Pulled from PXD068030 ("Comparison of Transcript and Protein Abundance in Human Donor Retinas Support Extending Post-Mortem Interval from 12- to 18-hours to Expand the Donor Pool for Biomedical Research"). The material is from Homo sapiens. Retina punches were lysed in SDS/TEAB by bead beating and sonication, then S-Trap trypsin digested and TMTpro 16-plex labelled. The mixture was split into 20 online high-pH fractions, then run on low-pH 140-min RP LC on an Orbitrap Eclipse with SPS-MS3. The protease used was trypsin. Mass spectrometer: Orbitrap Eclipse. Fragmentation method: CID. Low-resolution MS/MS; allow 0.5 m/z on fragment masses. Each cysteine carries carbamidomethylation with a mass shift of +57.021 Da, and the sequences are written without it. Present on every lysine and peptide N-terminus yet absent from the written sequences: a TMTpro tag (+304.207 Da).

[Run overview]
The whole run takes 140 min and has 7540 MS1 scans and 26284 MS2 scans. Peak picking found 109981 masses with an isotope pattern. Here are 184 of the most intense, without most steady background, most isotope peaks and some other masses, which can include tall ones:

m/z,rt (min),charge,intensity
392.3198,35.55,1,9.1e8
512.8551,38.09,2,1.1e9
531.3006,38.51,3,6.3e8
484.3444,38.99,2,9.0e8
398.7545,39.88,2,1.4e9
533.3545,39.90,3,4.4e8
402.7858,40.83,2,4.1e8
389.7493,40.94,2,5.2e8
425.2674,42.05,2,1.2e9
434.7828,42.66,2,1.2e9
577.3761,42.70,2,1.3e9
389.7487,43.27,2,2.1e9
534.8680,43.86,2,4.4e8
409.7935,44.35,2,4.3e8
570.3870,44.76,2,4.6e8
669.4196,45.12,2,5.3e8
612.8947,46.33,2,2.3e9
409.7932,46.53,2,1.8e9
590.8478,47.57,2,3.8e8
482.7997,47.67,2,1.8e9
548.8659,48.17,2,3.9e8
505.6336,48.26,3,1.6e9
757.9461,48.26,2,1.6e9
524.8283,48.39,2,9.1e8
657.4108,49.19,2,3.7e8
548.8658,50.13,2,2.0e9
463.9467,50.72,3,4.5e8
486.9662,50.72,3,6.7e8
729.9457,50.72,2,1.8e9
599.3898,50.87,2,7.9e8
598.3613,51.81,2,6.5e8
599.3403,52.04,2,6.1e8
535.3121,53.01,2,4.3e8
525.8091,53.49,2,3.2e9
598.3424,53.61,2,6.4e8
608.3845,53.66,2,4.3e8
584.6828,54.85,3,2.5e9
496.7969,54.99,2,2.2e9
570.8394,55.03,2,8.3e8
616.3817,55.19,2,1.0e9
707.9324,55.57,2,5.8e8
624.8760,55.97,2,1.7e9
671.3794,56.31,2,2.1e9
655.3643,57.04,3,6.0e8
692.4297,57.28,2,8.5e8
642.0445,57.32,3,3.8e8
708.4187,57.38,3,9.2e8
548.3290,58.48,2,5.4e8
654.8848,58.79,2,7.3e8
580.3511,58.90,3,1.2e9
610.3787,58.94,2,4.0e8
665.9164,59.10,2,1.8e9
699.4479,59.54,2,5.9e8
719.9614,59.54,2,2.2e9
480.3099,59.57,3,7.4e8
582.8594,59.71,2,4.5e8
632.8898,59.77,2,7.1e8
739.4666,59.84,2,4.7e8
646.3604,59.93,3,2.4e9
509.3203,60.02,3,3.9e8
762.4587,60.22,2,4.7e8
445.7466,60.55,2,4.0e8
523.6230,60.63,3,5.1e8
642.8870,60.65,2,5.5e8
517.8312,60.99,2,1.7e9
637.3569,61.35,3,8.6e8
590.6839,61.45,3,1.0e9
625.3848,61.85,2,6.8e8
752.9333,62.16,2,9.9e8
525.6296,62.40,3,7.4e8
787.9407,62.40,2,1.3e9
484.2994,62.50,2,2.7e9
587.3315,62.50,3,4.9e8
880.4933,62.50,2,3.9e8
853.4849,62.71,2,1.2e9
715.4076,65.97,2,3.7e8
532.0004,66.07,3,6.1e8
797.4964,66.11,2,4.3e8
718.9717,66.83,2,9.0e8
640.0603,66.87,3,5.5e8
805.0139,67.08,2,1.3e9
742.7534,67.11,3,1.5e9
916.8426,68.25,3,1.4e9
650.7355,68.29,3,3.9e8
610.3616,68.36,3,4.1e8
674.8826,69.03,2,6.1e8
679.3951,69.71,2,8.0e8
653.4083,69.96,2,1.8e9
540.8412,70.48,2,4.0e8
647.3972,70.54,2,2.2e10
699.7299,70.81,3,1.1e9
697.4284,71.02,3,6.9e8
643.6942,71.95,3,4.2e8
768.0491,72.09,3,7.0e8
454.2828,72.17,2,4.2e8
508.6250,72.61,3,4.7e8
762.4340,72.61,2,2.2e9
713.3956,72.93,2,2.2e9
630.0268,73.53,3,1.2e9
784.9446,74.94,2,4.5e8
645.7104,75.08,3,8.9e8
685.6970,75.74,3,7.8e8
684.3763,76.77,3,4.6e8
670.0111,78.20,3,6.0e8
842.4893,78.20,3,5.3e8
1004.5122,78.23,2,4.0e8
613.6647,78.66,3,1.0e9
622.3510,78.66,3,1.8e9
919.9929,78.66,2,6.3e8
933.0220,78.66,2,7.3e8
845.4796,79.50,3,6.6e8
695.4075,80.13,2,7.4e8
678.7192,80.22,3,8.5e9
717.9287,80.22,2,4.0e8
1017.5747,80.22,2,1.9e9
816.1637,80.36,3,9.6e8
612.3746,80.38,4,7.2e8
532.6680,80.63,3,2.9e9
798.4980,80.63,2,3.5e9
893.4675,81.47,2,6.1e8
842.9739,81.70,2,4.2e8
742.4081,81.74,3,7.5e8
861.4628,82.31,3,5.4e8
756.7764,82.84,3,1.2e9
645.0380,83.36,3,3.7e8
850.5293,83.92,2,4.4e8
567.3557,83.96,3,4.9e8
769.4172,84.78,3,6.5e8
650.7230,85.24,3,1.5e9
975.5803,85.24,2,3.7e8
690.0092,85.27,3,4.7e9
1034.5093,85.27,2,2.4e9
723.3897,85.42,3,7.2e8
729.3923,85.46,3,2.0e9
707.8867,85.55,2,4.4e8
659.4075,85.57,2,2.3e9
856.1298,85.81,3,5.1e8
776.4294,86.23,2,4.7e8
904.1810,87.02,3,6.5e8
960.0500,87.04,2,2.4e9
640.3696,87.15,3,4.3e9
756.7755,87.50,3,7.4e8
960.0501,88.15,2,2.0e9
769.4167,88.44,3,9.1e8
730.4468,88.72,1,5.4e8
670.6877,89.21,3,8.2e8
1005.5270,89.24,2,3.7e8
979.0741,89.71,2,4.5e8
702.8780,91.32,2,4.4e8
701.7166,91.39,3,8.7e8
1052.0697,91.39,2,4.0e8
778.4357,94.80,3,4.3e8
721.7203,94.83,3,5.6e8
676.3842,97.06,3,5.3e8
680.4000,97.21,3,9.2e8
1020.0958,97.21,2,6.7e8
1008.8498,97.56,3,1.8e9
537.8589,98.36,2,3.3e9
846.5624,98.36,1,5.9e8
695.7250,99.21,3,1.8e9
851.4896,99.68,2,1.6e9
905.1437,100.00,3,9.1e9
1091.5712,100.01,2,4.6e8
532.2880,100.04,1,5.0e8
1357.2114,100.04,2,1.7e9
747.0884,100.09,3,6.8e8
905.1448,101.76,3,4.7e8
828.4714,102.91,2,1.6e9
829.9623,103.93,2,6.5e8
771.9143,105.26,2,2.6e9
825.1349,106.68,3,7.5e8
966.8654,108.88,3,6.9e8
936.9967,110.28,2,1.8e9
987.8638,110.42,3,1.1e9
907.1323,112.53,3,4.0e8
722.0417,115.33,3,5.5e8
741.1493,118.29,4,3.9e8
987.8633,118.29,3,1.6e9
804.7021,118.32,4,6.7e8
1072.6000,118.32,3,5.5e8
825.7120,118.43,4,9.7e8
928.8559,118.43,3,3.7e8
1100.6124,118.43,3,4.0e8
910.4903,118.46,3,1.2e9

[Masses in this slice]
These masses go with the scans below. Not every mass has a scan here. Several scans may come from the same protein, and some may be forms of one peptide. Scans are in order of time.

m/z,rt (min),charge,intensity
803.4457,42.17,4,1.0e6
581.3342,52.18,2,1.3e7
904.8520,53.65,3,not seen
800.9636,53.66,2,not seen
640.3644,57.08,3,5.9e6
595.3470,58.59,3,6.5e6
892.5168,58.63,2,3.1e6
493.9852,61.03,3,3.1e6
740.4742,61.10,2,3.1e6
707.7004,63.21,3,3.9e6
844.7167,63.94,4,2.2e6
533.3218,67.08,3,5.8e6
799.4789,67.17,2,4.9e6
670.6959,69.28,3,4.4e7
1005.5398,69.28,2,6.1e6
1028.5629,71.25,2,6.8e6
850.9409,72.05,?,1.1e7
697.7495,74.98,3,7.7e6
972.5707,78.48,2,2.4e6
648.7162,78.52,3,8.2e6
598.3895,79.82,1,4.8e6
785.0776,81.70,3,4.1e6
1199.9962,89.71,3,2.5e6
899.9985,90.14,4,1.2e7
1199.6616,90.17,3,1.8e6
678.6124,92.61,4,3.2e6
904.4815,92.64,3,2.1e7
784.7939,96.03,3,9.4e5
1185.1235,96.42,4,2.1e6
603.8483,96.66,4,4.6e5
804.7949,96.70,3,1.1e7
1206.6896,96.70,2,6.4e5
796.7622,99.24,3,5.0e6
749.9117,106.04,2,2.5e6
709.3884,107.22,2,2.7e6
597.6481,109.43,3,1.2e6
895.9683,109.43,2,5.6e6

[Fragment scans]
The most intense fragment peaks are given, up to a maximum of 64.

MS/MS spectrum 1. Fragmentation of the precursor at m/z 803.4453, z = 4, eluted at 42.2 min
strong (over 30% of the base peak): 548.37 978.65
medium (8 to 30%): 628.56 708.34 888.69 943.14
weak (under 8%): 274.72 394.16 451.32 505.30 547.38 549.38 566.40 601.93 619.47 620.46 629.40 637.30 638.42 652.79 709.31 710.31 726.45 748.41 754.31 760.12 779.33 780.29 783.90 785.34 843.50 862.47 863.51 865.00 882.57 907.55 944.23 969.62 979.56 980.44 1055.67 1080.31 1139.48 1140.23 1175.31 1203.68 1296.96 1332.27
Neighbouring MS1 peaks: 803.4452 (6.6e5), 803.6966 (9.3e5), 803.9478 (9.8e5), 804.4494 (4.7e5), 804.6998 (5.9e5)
Fragment matches:
548.37  y2
619.47  y3
862.47  y6
628.56  y11^2
601.93  b6^2
943.14  b12^2
978.65  b13^2
1055.67  b15^2
1175.31  b18^2
1332.27  b22^2
969.62  b13-H2O^2
549.38  y2 iso1
620.46  y3 iso1
863.51  y6 iso1
Call: AEPPKAPEQEQAAPGPAAGGEAPK
Reliability: almost certain

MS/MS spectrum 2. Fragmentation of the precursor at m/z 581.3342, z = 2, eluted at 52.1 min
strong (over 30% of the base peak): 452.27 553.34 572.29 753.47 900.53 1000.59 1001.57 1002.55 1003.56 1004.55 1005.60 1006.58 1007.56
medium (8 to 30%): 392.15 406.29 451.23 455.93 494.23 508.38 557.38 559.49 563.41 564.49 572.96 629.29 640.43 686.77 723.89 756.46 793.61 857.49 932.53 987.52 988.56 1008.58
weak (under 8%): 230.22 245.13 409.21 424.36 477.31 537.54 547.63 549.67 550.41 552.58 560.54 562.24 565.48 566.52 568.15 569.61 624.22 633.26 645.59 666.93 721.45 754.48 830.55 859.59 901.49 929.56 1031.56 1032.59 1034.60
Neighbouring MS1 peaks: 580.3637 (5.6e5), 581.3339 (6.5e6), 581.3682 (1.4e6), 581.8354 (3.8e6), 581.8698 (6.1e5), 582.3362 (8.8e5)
Fragment matches:
409.21  y3
756.46  y6
406.29  b1
477.31  b2
640.43  b3
753.47  b4
900.53  b5
987.52  b6
245.13  y2-NH3
392.15  y3-NH3
572.29  prec-H2O^2
754.48  b4 iso1
901.49  b5 iso1
988.56  b6 iso1
Call: TAYLFSR
Reliability: highly likely

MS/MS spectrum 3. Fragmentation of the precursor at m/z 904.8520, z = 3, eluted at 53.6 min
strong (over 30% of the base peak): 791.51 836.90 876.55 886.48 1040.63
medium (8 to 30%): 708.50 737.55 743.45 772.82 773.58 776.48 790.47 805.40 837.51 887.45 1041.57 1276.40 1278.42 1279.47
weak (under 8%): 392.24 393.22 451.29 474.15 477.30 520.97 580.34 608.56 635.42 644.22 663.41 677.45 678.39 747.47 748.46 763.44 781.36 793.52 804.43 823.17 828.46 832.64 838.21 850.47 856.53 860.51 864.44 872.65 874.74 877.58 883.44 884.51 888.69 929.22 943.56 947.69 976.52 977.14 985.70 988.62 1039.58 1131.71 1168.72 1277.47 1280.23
Fragment matches:
451.29  y1
580.34  y2
743.45  y3
856.53  y4
943.56  y5
1040.63  y6
1168.72  y7
883.44  y13^2
988.62  y15^2
737.55  b1
947.69  b3
708.50  b8^2
772.82  b9^2
836.90  b10^2
929.22  b12^2
985.70  b13^2
1131.71  b15^2
876.55  b11-H2O^2
1041.57  y6 iso1
Call: KPLPGNAEEQPSLYEK
Reliability: almost certain

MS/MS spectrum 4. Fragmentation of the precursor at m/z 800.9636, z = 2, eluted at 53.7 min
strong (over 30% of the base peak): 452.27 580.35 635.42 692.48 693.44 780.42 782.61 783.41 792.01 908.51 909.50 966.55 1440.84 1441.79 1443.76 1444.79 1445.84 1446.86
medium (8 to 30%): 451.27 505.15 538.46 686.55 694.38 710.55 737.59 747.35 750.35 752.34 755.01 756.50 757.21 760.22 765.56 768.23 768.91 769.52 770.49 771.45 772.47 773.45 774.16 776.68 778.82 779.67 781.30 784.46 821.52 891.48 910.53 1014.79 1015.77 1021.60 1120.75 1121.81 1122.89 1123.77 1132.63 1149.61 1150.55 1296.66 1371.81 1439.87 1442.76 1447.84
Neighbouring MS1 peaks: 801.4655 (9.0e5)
Fragment matches:
451.27  y1
538.46  y2
635.42  y3
692.48  y4
821.52  y5
908.51  y6
1021.60  y7
1149.61  y8
452.27  b1
580.35  b2
780.42  b4
909.50  b5
966.55  b6
891.48  b5-H2O or y6-NH3
1132.63  b8-H2O or y8-NH3
792.01  prec-H2O^2
781.30  b4 iso1
910.53  b5 iso1
Call: FQLSEGPSK
Reliability: almost certain

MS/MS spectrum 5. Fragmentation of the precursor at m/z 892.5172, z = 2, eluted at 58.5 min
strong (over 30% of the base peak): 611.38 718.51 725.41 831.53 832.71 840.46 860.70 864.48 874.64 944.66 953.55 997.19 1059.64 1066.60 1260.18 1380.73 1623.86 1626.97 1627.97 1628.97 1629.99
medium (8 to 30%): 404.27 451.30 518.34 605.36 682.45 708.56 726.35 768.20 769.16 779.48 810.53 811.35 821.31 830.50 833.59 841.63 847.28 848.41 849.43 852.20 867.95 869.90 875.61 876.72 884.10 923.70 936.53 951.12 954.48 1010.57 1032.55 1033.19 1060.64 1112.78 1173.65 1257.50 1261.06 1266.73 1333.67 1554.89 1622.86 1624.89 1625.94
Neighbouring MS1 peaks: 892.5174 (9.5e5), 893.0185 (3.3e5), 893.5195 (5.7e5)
Fragment matches:
451.30  y1
611.38  y2
725.41  y3
840.46  y4
953.55  y5
1066.60  y6
1266.73  y8
1380.73  y9
404.27  b1
518.34  b2
605.36  b3
718.51  b4
831.53  b5
944.66  b6
1059.64  b7
1173.65  b8
1333.67  b9
936.53  y5-NH3
726.35  y3 iso1
832.71  b5 iso1
841.63  y4 iso1
954.48  y5 iso1
1060.64  b7 iso1
Call: VNSIIIDNCK
Reliability: almost certain

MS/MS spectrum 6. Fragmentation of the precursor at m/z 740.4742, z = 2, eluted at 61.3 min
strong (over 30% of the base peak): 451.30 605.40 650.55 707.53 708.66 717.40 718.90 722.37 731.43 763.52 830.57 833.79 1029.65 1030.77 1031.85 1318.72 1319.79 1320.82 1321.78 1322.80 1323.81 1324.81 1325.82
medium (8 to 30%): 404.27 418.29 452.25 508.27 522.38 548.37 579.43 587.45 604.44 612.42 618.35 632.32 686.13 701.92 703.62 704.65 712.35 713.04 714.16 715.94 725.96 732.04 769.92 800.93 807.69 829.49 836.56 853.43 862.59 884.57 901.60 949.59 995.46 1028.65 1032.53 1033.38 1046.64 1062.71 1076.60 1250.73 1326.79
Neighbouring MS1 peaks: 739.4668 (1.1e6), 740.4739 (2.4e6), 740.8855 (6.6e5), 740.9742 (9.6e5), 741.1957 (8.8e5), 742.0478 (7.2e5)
Fragment matches:
451.30  y1
579.43  y2
650.55  y3
763.52  y4
862.59  y5
1046.64  y7
618.35  b3
717.40  b4
830.57  b5
901.60  b6
1029.65  b7
731.43  prec-H2O^2
452.25  y1 iso1
1030.77  b7 iso1
Call: ELAVLAQK
Reliability: almost certain

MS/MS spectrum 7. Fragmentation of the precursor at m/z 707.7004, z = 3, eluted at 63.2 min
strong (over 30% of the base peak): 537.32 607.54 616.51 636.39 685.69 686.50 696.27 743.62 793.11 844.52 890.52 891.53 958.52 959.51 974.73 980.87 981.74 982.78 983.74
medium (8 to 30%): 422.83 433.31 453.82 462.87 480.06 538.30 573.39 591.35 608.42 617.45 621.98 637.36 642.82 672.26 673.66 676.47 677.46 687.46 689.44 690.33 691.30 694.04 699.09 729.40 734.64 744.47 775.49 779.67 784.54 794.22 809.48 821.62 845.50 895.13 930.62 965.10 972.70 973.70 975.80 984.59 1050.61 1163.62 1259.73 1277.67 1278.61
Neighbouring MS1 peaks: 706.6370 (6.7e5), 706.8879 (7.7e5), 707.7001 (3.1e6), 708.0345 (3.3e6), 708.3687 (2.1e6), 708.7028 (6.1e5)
Fragment matches:
537.32  y5
636.39  y6
844.52  y8
422.83  y8^2
958.52  y9
480.06  y9^2
616.51  y11^2
809.48  y15^2
433.31  b1
591.35  b3
775.49  b5
890.52  b6
1050.61  b7
1163.62  b8
1277.67  b9
743.62  b11^2
793.11  b12^2
821.62  b13^2
895.13  b14^2
930.62  b15^2
689.44  y7-H2O
699.09  b10-H2O^2
734.64  b11-H2O^2
965.10  b16-H2O^2
676.47  a4
573.39  b3-H2O or b8-H2O^2
538.30  y5 iso1
637.36  y6 iso1
845.50  y8 iso1
891.53  b6 iso1
959.51  y9 iso1
1278.61  b9 iso1
Call: QASLADCLNHAVGFASR
Reliability: almost certain

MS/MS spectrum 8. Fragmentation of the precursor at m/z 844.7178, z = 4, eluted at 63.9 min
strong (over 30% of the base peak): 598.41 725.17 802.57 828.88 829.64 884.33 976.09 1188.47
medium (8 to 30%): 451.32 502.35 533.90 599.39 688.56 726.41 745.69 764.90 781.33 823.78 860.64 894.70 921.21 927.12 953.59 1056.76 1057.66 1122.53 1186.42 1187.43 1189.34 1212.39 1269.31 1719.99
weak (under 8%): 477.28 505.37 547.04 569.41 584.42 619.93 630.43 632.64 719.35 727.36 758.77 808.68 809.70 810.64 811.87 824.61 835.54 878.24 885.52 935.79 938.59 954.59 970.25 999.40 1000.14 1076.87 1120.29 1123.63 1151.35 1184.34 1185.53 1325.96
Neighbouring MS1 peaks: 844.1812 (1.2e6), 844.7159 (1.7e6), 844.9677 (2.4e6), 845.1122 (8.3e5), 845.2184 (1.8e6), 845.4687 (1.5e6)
Fragment matches:
451.32  y1
598.41  y2
953.59  y5
477.28  y5^2
584.42  y7^2
1719.99  y12
860.64  y12^2
1076.87  y13^2
1120.29  y14^2
1184.34  y16^2
938.59  b6
828.88  b11^2
1056.76  b15^2
1212.39  b18^2
1269.31  b19^2
1325.96  b20^2
533.90  y6^2 or b8^2
599.39  y2 iso1
954.59  y5 iso1
Call: GTM[Oxidation]SLQAGASKPDENPTINLQFK
Reliability: almost certain

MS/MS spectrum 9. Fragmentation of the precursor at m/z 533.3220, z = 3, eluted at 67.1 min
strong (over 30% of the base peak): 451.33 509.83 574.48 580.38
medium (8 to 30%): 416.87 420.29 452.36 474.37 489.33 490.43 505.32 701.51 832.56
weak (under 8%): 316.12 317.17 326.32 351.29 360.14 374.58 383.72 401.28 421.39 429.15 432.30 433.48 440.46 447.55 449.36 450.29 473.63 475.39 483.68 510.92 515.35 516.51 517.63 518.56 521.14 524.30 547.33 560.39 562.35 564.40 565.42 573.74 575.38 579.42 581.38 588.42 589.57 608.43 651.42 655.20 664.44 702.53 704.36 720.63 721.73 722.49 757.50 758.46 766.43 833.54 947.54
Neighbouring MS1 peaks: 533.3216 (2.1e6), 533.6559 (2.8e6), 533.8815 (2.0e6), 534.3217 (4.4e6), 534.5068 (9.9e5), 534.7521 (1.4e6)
Fragment matches:
451.33  y1
580.38  y2
651.42  y3
766.43  y4
383.72  y4^2
588.42  b3
701.51  b4
832.56  b5
416.87  b5^2
947.54  b6
474.37  b6^2
509.83  b7^2
574.48  b8^2
560.39  a3
452.36  y1 iso1
581.38  y2 iso1
589.57  b3 iso1
702.53  b4 iso1
833.54  b5 iso1
Call: AVLLMDAEK
Reliability: almost certain

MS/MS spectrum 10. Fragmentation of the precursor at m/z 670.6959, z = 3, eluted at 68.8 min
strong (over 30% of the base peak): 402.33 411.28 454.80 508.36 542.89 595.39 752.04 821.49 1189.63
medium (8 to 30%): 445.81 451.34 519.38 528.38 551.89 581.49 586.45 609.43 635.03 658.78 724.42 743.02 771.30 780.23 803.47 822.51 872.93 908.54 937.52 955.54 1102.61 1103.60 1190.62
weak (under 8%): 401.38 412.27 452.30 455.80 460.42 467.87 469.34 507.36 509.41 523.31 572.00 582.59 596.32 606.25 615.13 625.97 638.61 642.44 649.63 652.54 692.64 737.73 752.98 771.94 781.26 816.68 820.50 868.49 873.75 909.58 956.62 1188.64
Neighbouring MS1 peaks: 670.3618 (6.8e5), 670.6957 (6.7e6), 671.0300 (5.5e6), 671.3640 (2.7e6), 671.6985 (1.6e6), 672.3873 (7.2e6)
Fragment matches:
451.34  y1
508.36  y2
609.43  y3
724.42  y4
821.49  y5
411.28  y5^2
908.54  y6
454.80  y6^2
528.38  y7^2
572.00  y8^2
519.38  b2
868.49  b5
955.54  b6
1102.61  b7
551.89  b7^2
1189.63  b8
595.39  b8^2
752.04  b11^2
780.23  b12^2
803.47  y5-H2O
445.81  y6-H2O^2
937.52  b6-H2O
469.34  b6-H2O^2
542.89  b7-H2O^2
586.45  b8-H2O^2
635.03  b9-H2O^2
743.02  b11-H2O^2
771.30  b12-H2O^2
452.30  y1 iso1
509.41  y2 iso1
822.51  y5 iso1
909.58  y6 iso1
956.62  b6 iso1
1103.60  b7 iso1
1190.62  b8 iso1
Call: LTFDSSFSPN[Deamidated]TGK
Reliability: almost certain

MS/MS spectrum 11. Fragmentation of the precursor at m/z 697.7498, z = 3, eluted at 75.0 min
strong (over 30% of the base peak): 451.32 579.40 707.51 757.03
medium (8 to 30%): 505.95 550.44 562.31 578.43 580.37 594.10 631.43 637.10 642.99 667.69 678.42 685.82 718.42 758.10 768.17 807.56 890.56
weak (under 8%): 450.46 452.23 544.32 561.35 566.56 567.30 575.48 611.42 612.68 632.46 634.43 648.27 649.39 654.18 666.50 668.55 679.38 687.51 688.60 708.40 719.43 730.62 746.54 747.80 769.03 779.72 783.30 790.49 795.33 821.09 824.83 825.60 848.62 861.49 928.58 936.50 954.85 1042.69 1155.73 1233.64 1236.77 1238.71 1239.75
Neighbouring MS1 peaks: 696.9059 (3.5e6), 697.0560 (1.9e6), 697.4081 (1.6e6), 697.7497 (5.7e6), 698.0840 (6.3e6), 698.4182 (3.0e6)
Fragment matches:
451.32  y1
579.40  y2
678.42  y3
807.56  y4
936.50  y5
687.51  y9^2
631.43  b3
718.42  b4
928.58  b6
1042.69  b7
1155.73  b8
578.43  b8^2
642.99  b9^2
707.51  b10^2
757.03  b11^2
821.09  b12^2
561.35  y2-H2O
562.31  y2-NH3
790.49  y4-NH3
452.23  y1 iso1
580.37  y2 iso1
632.46  b3 iso1
679.38  y3 iso1
719.43  b4 iso1
Call: NVLSPLNLEEVQK
Reliability: almost certain

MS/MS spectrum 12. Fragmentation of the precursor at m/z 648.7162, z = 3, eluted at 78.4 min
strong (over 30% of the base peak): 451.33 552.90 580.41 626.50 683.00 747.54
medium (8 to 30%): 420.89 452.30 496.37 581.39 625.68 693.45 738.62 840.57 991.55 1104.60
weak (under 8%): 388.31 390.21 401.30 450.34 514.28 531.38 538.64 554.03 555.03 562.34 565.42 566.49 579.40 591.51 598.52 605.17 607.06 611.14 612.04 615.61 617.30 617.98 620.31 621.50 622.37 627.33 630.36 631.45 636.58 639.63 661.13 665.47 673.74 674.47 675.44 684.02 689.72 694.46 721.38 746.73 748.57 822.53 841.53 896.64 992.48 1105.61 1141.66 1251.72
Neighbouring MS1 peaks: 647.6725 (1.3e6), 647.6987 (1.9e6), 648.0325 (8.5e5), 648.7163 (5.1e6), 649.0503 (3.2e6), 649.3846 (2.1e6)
Fragment matches:
451.33  y1
580.41  y2
693.45  y3
840.57  y4
420.89  y4^2
531.38  b2
991.55  b7
496.37  b7^2
1104.60  b8
552.90  b8^2
1251.72  b9
626.50  b9^2
683.00  b10^2
747.54  b11^2
562.34  y2-H2O
822.53  y4-H2O
738.62  b11-H2O^2
452.30  y1 iso1
581.39  y2 iso1
694.46  y3 iso1
841.53  y4 iso1
992.48  b7 iso1
1105.61  b8 iso1
Call: LINSSGDIFLEK
Reliability: almost certain

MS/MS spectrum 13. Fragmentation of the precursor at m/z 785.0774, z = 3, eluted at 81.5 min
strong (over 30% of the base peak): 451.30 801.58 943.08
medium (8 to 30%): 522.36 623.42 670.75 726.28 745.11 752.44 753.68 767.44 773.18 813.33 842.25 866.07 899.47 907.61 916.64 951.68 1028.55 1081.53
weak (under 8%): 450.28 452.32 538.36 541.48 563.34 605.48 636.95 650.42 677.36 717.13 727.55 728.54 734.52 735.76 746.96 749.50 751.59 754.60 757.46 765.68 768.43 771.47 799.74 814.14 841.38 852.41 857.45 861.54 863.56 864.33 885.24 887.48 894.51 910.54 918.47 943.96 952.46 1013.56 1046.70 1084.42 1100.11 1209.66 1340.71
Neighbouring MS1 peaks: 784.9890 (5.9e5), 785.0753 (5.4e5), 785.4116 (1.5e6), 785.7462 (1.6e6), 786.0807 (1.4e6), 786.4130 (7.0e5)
Fragment matches:
451.30  y1
522.36  y2
623.42  y3
752.44  y4
899.47  y5
450.28  y5^2
1013.56  y6
636.95  y8^2
746.96  y10^2
677.36  b3
861.54  b5
918.47  b6
1081.53  b7
1209.66  b8
1340.71  b9
670.75  b9^2
801.58  b11^2
866.07  b12^2
916.64  b13^2
734.52  y4-H2O
907.61  b13-H2O^2
943.08  b14-H2O^2
951.68  y14-H2O^2 or b14^2
452.32  y1 iso1
Call: EGWLAGYQMNFETAK
Reliability: almost certain

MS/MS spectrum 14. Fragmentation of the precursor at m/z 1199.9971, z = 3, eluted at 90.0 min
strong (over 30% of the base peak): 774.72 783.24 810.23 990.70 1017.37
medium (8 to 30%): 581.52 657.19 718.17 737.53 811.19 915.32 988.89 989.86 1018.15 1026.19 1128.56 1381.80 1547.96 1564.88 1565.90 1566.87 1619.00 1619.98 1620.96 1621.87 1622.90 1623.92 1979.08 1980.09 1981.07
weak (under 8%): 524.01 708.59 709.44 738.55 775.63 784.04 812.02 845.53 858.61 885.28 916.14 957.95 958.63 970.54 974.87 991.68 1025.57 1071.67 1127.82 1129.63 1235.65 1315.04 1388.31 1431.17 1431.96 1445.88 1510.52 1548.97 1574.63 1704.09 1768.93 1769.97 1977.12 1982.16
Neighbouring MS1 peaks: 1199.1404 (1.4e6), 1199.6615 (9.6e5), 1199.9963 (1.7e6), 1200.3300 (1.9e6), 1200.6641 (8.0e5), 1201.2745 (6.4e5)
Fragment matches:
708.59  y3
970.54  y5
1128.56  y7
1564.88  y11
783.24  y11^2
1621.87  y12
1768.93  y13
885.28  y13^2
1979.08  y15
989.86  y15^2
1025.57  y16^2
737.53  b1
524.01  b4^2
581.52  b5^2
718.17  b8^2
1547.96  b9
774.72  b9^2
1619.00  b10
810.23  b10^2
858.61  b11^2
915.32  b12^2
988.89  b13^2
1017.37  b14^2
738.55  b1 iso1
1129.63  y7 iso1
1548.97  b9 iso1
1619.98  b10 iso1
1622.90  y12 iso1
Call: KPPDDTTALAPLFGPPLESAFDEQK with an M+1 precursor
Reliability: almost certain

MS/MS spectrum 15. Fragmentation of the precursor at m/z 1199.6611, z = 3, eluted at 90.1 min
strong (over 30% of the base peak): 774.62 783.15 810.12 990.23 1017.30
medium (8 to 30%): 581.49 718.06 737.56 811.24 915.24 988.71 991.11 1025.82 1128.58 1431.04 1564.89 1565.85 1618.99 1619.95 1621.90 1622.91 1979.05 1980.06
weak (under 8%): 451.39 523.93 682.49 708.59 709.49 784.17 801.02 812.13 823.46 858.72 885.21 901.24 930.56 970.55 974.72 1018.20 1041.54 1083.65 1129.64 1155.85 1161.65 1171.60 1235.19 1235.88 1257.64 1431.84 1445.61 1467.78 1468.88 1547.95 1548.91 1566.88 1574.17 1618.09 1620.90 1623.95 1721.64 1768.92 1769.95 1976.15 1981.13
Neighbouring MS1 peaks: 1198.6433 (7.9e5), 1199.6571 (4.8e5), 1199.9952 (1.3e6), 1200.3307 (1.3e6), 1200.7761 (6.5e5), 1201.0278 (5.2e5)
Fragment matches:
451.39  y1
708.59  y3
823.46  y4
970.55  y5
1041.54  y6
1128.58  y7
1257.64  y8
1467.78  y10
1564.89  y11
783.15  y11^2
1621.90  y12
1768.92  y13
885.21  y13^2
1979.05  y15
990.23  y15^2
1025.82  y16^2
1431.04  y24^2
737.56  b1
523.93  b4^2
1161.65  b5
581.49  b5^2
682.49  b7^2
718.06  b8^2
1547.95  b9
774.62  b9^2
1618.99  b10
810.12  b10^2
858.72  b11^2
915.24  b12^2
1976.15  b13
988.71  b13^2
1017.30  b14^2
1235.19  b18^2
1445.61  b22^2
1574.17  b24^2
1129.64  y7 iso1
1468.88  y10 iso1
1548.91  b9 iso1
1565.85  y11 iso1
1619.95  b10 iso1
1622.91  y12 iso1
1769.95  y13 iso1
1980.06  y15 iso1
Call: KPPDDTTALAPLFGPPLESAFDEQK
Reliability: almost certain

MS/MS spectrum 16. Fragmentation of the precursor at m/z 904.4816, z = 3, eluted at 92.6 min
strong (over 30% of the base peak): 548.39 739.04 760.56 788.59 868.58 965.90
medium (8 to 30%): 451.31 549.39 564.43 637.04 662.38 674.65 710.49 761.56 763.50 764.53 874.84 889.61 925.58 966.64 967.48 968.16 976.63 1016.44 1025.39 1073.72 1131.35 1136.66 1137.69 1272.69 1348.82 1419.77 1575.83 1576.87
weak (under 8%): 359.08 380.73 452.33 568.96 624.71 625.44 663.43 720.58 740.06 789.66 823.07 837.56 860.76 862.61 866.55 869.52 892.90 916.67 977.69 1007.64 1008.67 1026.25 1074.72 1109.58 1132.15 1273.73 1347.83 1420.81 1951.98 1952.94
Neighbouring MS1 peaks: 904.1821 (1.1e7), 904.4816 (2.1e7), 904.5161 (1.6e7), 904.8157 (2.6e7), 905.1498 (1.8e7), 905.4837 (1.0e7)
Fragment matches:
451.31  y1
564.43  y2
760.56  y4
380.73  y4^2
889.61  y5
976.63  y6
1136.66  y7
568.96  y7^2
720.58  y10^2
866.55  b5
1109.58  b7
1272.69  b8
637.04  b8^2
1419.77  b9
710.49  b9^2
739.04  b10^2
1575.83  b11
788.59  b11^2
868.58  b12^2
1951.98  b14
1025.39  b15^2
1131.35  b17^2
966.64  a6
452.33  y1 iso1
761.56  y4 iso1
977.69  y6 iso1
1137.69  y7 iso1
1273.73  b8 iso1
1420.81  b9 iso1
1576.87  b11 iso1
1952.94  b14 iso1
Call: VVDTFQDYFGVCSEPVIK
Reliability: almost certain

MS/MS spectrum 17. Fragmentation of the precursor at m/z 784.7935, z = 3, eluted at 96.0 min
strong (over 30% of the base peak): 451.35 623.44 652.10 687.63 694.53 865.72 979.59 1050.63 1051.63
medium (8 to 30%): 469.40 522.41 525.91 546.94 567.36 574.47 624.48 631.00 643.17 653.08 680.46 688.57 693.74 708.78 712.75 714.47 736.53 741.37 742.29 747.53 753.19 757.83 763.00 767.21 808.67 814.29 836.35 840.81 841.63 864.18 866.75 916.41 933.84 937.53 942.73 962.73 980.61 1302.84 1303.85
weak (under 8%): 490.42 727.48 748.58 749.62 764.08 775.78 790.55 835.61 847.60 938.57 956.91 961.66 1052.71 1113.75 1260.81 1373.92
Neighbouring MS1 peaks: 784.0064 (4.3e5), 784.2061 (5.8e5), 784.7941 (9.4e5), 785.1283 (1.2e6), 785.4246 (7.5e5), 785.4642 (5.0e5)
Fragment matches:
451.35  y1
522.41  y2
623.44  y3
736.53  y4
979.59  y6
490.42  y6^2
546.94  y7^2
1302.84  y9
652.10  y9^2
708.78  y10^2
790.55  b4
937.53  b5
1050.63  b6
574.47  b7^2
1260.81  b8
631.00  b8^2
1373.92  b9
687.63  b9^2
865.72  b12^2
847.60  y5-NH3
961.66  y6-H2O
942.73  b14-H2O^2
624.48  y3 iso1
938.57  b5 iso1
980.61  y6 iso1
1051.63  b6 iso1
1303.85  y9 iso1
Call: DLQEFIPLIN[Deamidated]QITAK
Reliability: highly likely
Next best: DLQEFIPLINQ[Deamidated]ITAK (less likely)
The fragments leave the site open.

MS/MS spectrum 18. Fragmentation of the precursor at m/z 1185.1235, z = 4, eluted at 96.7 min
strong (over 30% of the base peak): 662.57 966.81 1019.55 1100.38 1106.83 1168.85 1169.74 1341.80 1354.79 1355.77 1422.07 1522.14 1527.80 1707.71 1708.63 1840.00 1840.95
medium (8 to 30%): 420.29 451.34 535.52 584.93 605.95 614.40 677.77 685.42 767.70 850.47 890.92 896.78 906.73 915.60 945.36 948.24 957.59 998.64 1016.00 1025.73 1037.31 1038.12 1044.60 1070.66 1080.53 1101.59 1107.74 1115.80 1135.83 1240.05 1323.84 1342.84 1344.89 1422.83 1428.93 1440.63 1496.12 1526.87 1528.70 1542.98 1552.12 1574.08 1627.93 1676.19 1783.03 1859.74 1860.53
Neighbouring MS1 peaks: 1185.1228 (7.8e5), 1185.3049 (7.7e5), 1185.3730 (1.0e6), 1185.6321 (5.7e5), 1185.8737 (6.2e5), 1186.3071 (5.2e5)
Fragment matches: none made
Call: unknown

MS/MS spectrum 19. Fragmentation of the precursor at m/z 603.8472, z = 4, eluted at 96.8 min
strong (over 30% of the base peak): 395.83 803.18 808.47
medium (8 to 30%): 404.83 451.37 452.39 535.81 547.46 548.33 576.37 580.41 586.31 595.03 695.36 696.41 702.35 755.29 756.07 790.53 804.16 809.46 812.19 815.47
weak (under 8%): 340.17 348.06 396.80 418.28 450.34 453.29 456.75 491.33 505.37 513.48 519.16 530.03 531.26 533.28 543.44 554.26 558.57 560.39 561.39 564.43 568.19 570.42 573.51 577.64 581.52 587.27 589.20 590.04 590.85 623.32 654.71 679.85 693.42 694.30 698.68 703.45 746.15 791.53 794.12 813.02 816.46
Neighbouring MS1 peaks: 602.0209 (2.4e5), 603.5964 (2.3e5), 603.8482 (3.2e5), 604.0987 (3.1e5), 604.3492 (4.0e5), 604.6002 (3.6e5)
Fragment matches:
451.37  y1
580.41  y2
693.42  y3
790.53  y4
395.83  y4^2
452.39  y5^2
803.18  y11^2
695.36  b3
808.47  b4
755.29  b10^2
812.19  b11^2
696.41  b3 iso1
809.46  b4 iso1
Call: NEFIPTNFEILPLEK
Reliability: almost certain

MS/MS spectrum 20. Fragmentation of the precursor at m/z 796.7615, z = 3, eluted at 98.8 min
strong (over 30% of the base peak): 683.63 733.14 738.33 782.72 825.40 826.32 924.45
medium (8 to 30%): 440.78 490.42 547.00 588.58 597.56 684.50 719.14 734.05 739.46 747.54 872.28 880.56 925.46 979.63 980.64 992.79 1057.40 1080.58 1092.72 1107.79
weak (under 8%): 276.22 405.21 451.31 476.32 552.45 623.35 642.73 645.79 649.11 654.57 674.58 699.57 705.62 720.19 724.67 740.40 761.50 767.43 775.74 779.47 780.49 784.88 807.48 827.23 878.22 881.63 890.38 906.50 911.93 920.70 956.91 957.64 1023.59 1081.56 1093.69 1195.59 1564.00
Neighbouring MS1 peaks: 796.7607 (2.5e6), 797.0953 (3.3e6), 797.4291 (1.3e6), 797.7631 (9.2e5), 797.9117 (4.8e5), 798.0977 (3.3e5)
Fragment matches:
276.22  y2
405.21  y3
476.32  y4
623.35  y5
738.33  y6
825.40  y7
924.45  y8
1023.59  y9
1080.58  y10
1195.59  y11
705.62  y13^2
767.43  b4
880.56  b5
440.78  b5^2
979.63  b6
490.42  b6^2
1092.72  b7
547.00  b7^2
597.56  b8^2
683.63  b10^2
733.14  b11^2
1564.00  b12
782.72  b12^2
992.79  b16^2
1057.40  b17^2
1107.79  b18^2
906.50  y8-H2O
674.58  b10-H2O^2
739.46  y6 iso1
881.63  b5 iso1
925.46  y8 iso1
980.64  b6 iso1
1081.56  y10 iso1
1093.69  b7 iso1
Call: YSVLLVLTDGVVSDM[Oxidation]AETR
Reliability: almost certain

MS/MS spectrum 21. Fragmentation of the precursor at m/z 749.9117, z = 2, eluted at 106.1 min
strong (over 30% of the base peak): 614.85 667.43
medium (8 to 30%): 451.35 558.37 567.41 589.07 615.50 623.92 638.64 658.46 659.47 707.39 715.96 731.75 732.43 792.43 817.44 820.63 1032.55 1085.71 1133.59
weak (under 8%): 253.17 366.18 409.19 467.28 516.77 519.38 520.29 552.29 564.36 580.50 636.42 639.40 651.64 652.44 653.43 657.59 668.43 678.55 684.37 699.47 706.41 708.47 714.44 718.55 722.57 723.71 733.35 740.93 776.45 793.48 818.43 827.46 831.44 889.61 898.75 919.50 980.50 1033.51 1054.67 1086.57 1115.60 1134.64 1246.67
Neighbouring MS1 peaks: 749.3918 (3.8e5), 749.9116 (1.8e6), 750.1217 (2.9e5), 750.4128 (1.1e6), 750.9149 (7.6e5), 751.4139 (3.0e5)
Fragment matches:
253.17  y2
366.18  y3
467.28  y4
792.43  y7
980.50  y9
519.38  b2
707.39  b4
919.50  b6
1032.55  b7
1133.59  b8
1246.67  b9
558.37  b3-H2O
1115.60  b8-H2O
776.45  a5
740.93  prec-H2O^2
708.47  b4 iso1
793.48  y7 iso1
1033.51  b7 iso1
1134.64  b8 iso1
Call: LTGMPDLTLSF
Reliability: almost certain

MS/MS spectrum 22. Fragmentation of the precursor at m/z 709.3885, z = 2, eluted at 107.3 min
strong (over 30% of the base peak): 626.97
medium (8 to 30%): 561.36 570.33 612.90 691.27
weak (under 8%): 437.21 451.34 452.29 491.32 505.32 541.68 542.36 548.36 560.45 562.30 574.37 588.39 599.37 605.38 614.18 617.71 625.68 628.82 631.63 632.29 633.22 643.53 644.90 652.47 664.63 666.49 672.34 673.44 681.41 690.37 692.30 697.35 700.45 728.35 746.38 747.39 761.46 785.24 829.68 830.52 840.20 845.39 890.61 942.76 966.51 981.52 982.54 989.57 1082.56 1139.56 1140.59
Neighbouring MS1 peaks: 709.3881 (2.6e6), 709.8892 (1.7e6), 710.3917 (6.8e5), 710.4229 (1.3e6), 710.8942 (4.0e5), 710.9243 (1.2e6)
Fragment matches:
437.21  y4
690.37  y7
728.35  b3
981.52  b6
1082.56  b7
1139.56  b8
982.54  b6 iso1
1140.59  b8 iso1
Call: FFEGPVTGIF
Reliability: highly likely

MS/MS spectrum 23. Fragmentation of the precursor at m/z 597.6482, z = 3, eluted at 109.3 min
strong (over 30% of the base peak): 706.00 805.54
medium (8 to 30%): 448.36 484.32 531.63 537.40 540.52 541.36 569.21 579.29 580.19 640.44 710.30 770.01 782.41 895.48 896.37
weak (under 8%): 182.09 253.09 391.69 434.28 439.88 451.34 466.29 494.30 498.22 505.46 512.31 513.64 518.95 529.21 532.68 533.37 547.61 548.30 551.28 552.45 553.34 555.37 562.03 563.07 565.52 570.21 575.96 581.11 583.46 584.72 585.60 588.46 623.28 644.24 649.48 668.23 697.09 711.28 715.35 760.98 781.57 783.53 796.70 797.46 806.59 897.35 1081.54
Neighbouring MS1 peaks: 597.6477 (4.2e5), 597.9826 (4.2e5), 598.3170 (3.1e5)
Fragment matches:
182.09  y1
253.09  y2
494.30  y4
623.28  y5
710.30  y6
896.37  y7
555.37  b2
782.41  b4
895.48  b5
448.36  b5^2
1081.54  b6
541.36  b6^2
706.00  b9^2
770.01  b10^2
805.54  b11^2
640.44  b8-H2O^2 or a3
711.28  y6 iso1
783.53  b4 iso1
897.35  y7 iso1
Call: SYLNIWSELQAY
Reliability: almost certain

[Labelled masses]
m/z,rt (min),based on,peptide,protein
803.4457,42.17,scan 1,AEPPKAPEQEQAAPGPAAGGEAPK,BASP1
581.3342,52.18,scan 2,TAYLFSR,XPOT
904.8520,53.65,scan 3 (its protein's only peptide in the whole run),KPLPGNAEEQPSLYEK,TMEM35A (rests on one peptide)
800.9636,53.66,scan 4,FQLSEGPSK,SGIP1
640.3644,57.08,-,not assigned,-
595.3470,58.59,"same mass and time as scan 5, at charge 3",VNSIIIDNCK,CAP2
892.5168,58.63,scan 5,VNSIIIDNCK,CAP2
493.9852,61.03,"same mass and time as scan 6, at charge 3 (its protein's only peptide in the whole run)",ELAVLAQK,AS3MT (rests on one peptide)
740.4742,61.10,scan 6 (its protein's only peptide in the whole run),ELAVLAQK,AS3MT (rests on one peptide)
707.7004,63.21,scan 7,QASLADCLNHAVGFASR,XPOT
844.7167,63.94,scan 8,GTM[Oxidation]SLQAGASKPDENPTINLQFK,AP3M2
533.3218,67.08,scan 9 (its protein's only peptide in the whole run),AVLLMDAEK,NEDD4L (rests on one peptide)
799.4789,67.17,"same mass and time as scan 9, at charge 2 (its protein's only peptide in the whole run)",AVLLMDAEK,NEDD4L (rests on one peptide)
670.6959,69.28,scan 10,LTFDSSFSPN[Deamidated]TGK,VDAC1
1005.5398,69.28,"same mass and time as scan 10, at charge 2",LTFDSSFSPN[Deamidated]TGK,VDAC1
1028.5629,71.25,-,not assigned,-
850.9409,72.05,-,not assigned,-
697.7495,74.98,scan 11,NVLSPLNLEEVQK,SGIP1
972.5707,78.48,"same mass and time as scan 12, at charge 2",LINSSGDIFLEK,AP3M2
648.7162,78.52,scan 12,LINSSGDIFLEK,AP3M2
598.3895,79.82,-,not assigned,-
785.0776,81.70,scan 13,EGWLAGYQMNFETAK,VDAC1
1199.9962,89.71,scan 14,KPPDDTTALAPLFGPPLESAFDEQK with an M+1 precursor,SGIP1
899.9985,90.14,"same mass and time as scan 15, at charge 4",KPPDDTTALAPLFGPPLESAFDEQK,SGIP1
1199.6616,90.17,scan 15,KPPDDTTALAPLFGPPLESAFDEQK,SGIP1
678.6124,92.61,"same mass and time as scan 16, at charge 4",VVDTFQDYFGVCSEPVIK,AP3M2
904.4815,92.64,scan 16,VVDTFQDYFGVCSEPVIK,AP3M2
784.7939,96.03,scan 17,DLQEFIPLIN[Deamidated]QITAK (site uncertain),XPOT
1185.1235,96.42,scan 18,not assigned,-
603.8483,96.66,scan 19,NEFIPTNFEILPLEK,IDE
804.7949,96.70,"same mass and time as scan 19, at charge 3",NEFIPTNFEILPLEK,IDE
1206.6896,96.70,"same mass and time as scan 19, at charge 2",NEFIPTNFEILPLEK,IDE
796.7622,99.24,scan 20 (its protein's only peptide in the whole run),YSVLLVLTDGVVSDM[Oxidation]AETR,CPNE6 (rests on one peptide)
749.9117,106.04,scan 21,LTGMPDLTLSF,AP3M2
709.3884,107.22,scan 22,FFEGPVTGIF,CSE1L
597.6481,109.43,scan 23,SYLNIWSELQAY,CAP2
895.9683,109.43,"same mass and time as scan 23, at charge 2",SYLNIWSELQAY,CAP2

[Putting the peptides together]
- Scans 2, 7 and 17: 3 peptides of Exportin-T (XPOT, O43592). These scans cover residues 544-550, 644-660 and 738-752 of its 962 residues.
- Scans 4, 11, 14 and 15: 3 peptides of SH3-containing GRB2-like protein 3-interacting protein 1 (SGIP1, Q9BQI5). These scans cover residues 189-213, 369-381 and 775-783 of its 828 residues.
- Scans 5 and 23: 2 peptides of Adenylyl cyclase-associated protein 2 (CAP2, P40123). These scans cover residues 187-198 and 370-379 of its 477 residues.
- Scans 8, 12, 16 and 21: 4 peptides of AP-3 complex subunit mu-2 (AP3M2, P53677). These scans cover residues 7-18, 86-103, 212-222 and 356-378 of its 418 residues.
- Scans 10 and 13: 2 peptides of Non-selective voltage-gated ion channel VDAC1 (VDAC1, P21796). These scans cover residues 97-109 and 147-161 of its 283 residues.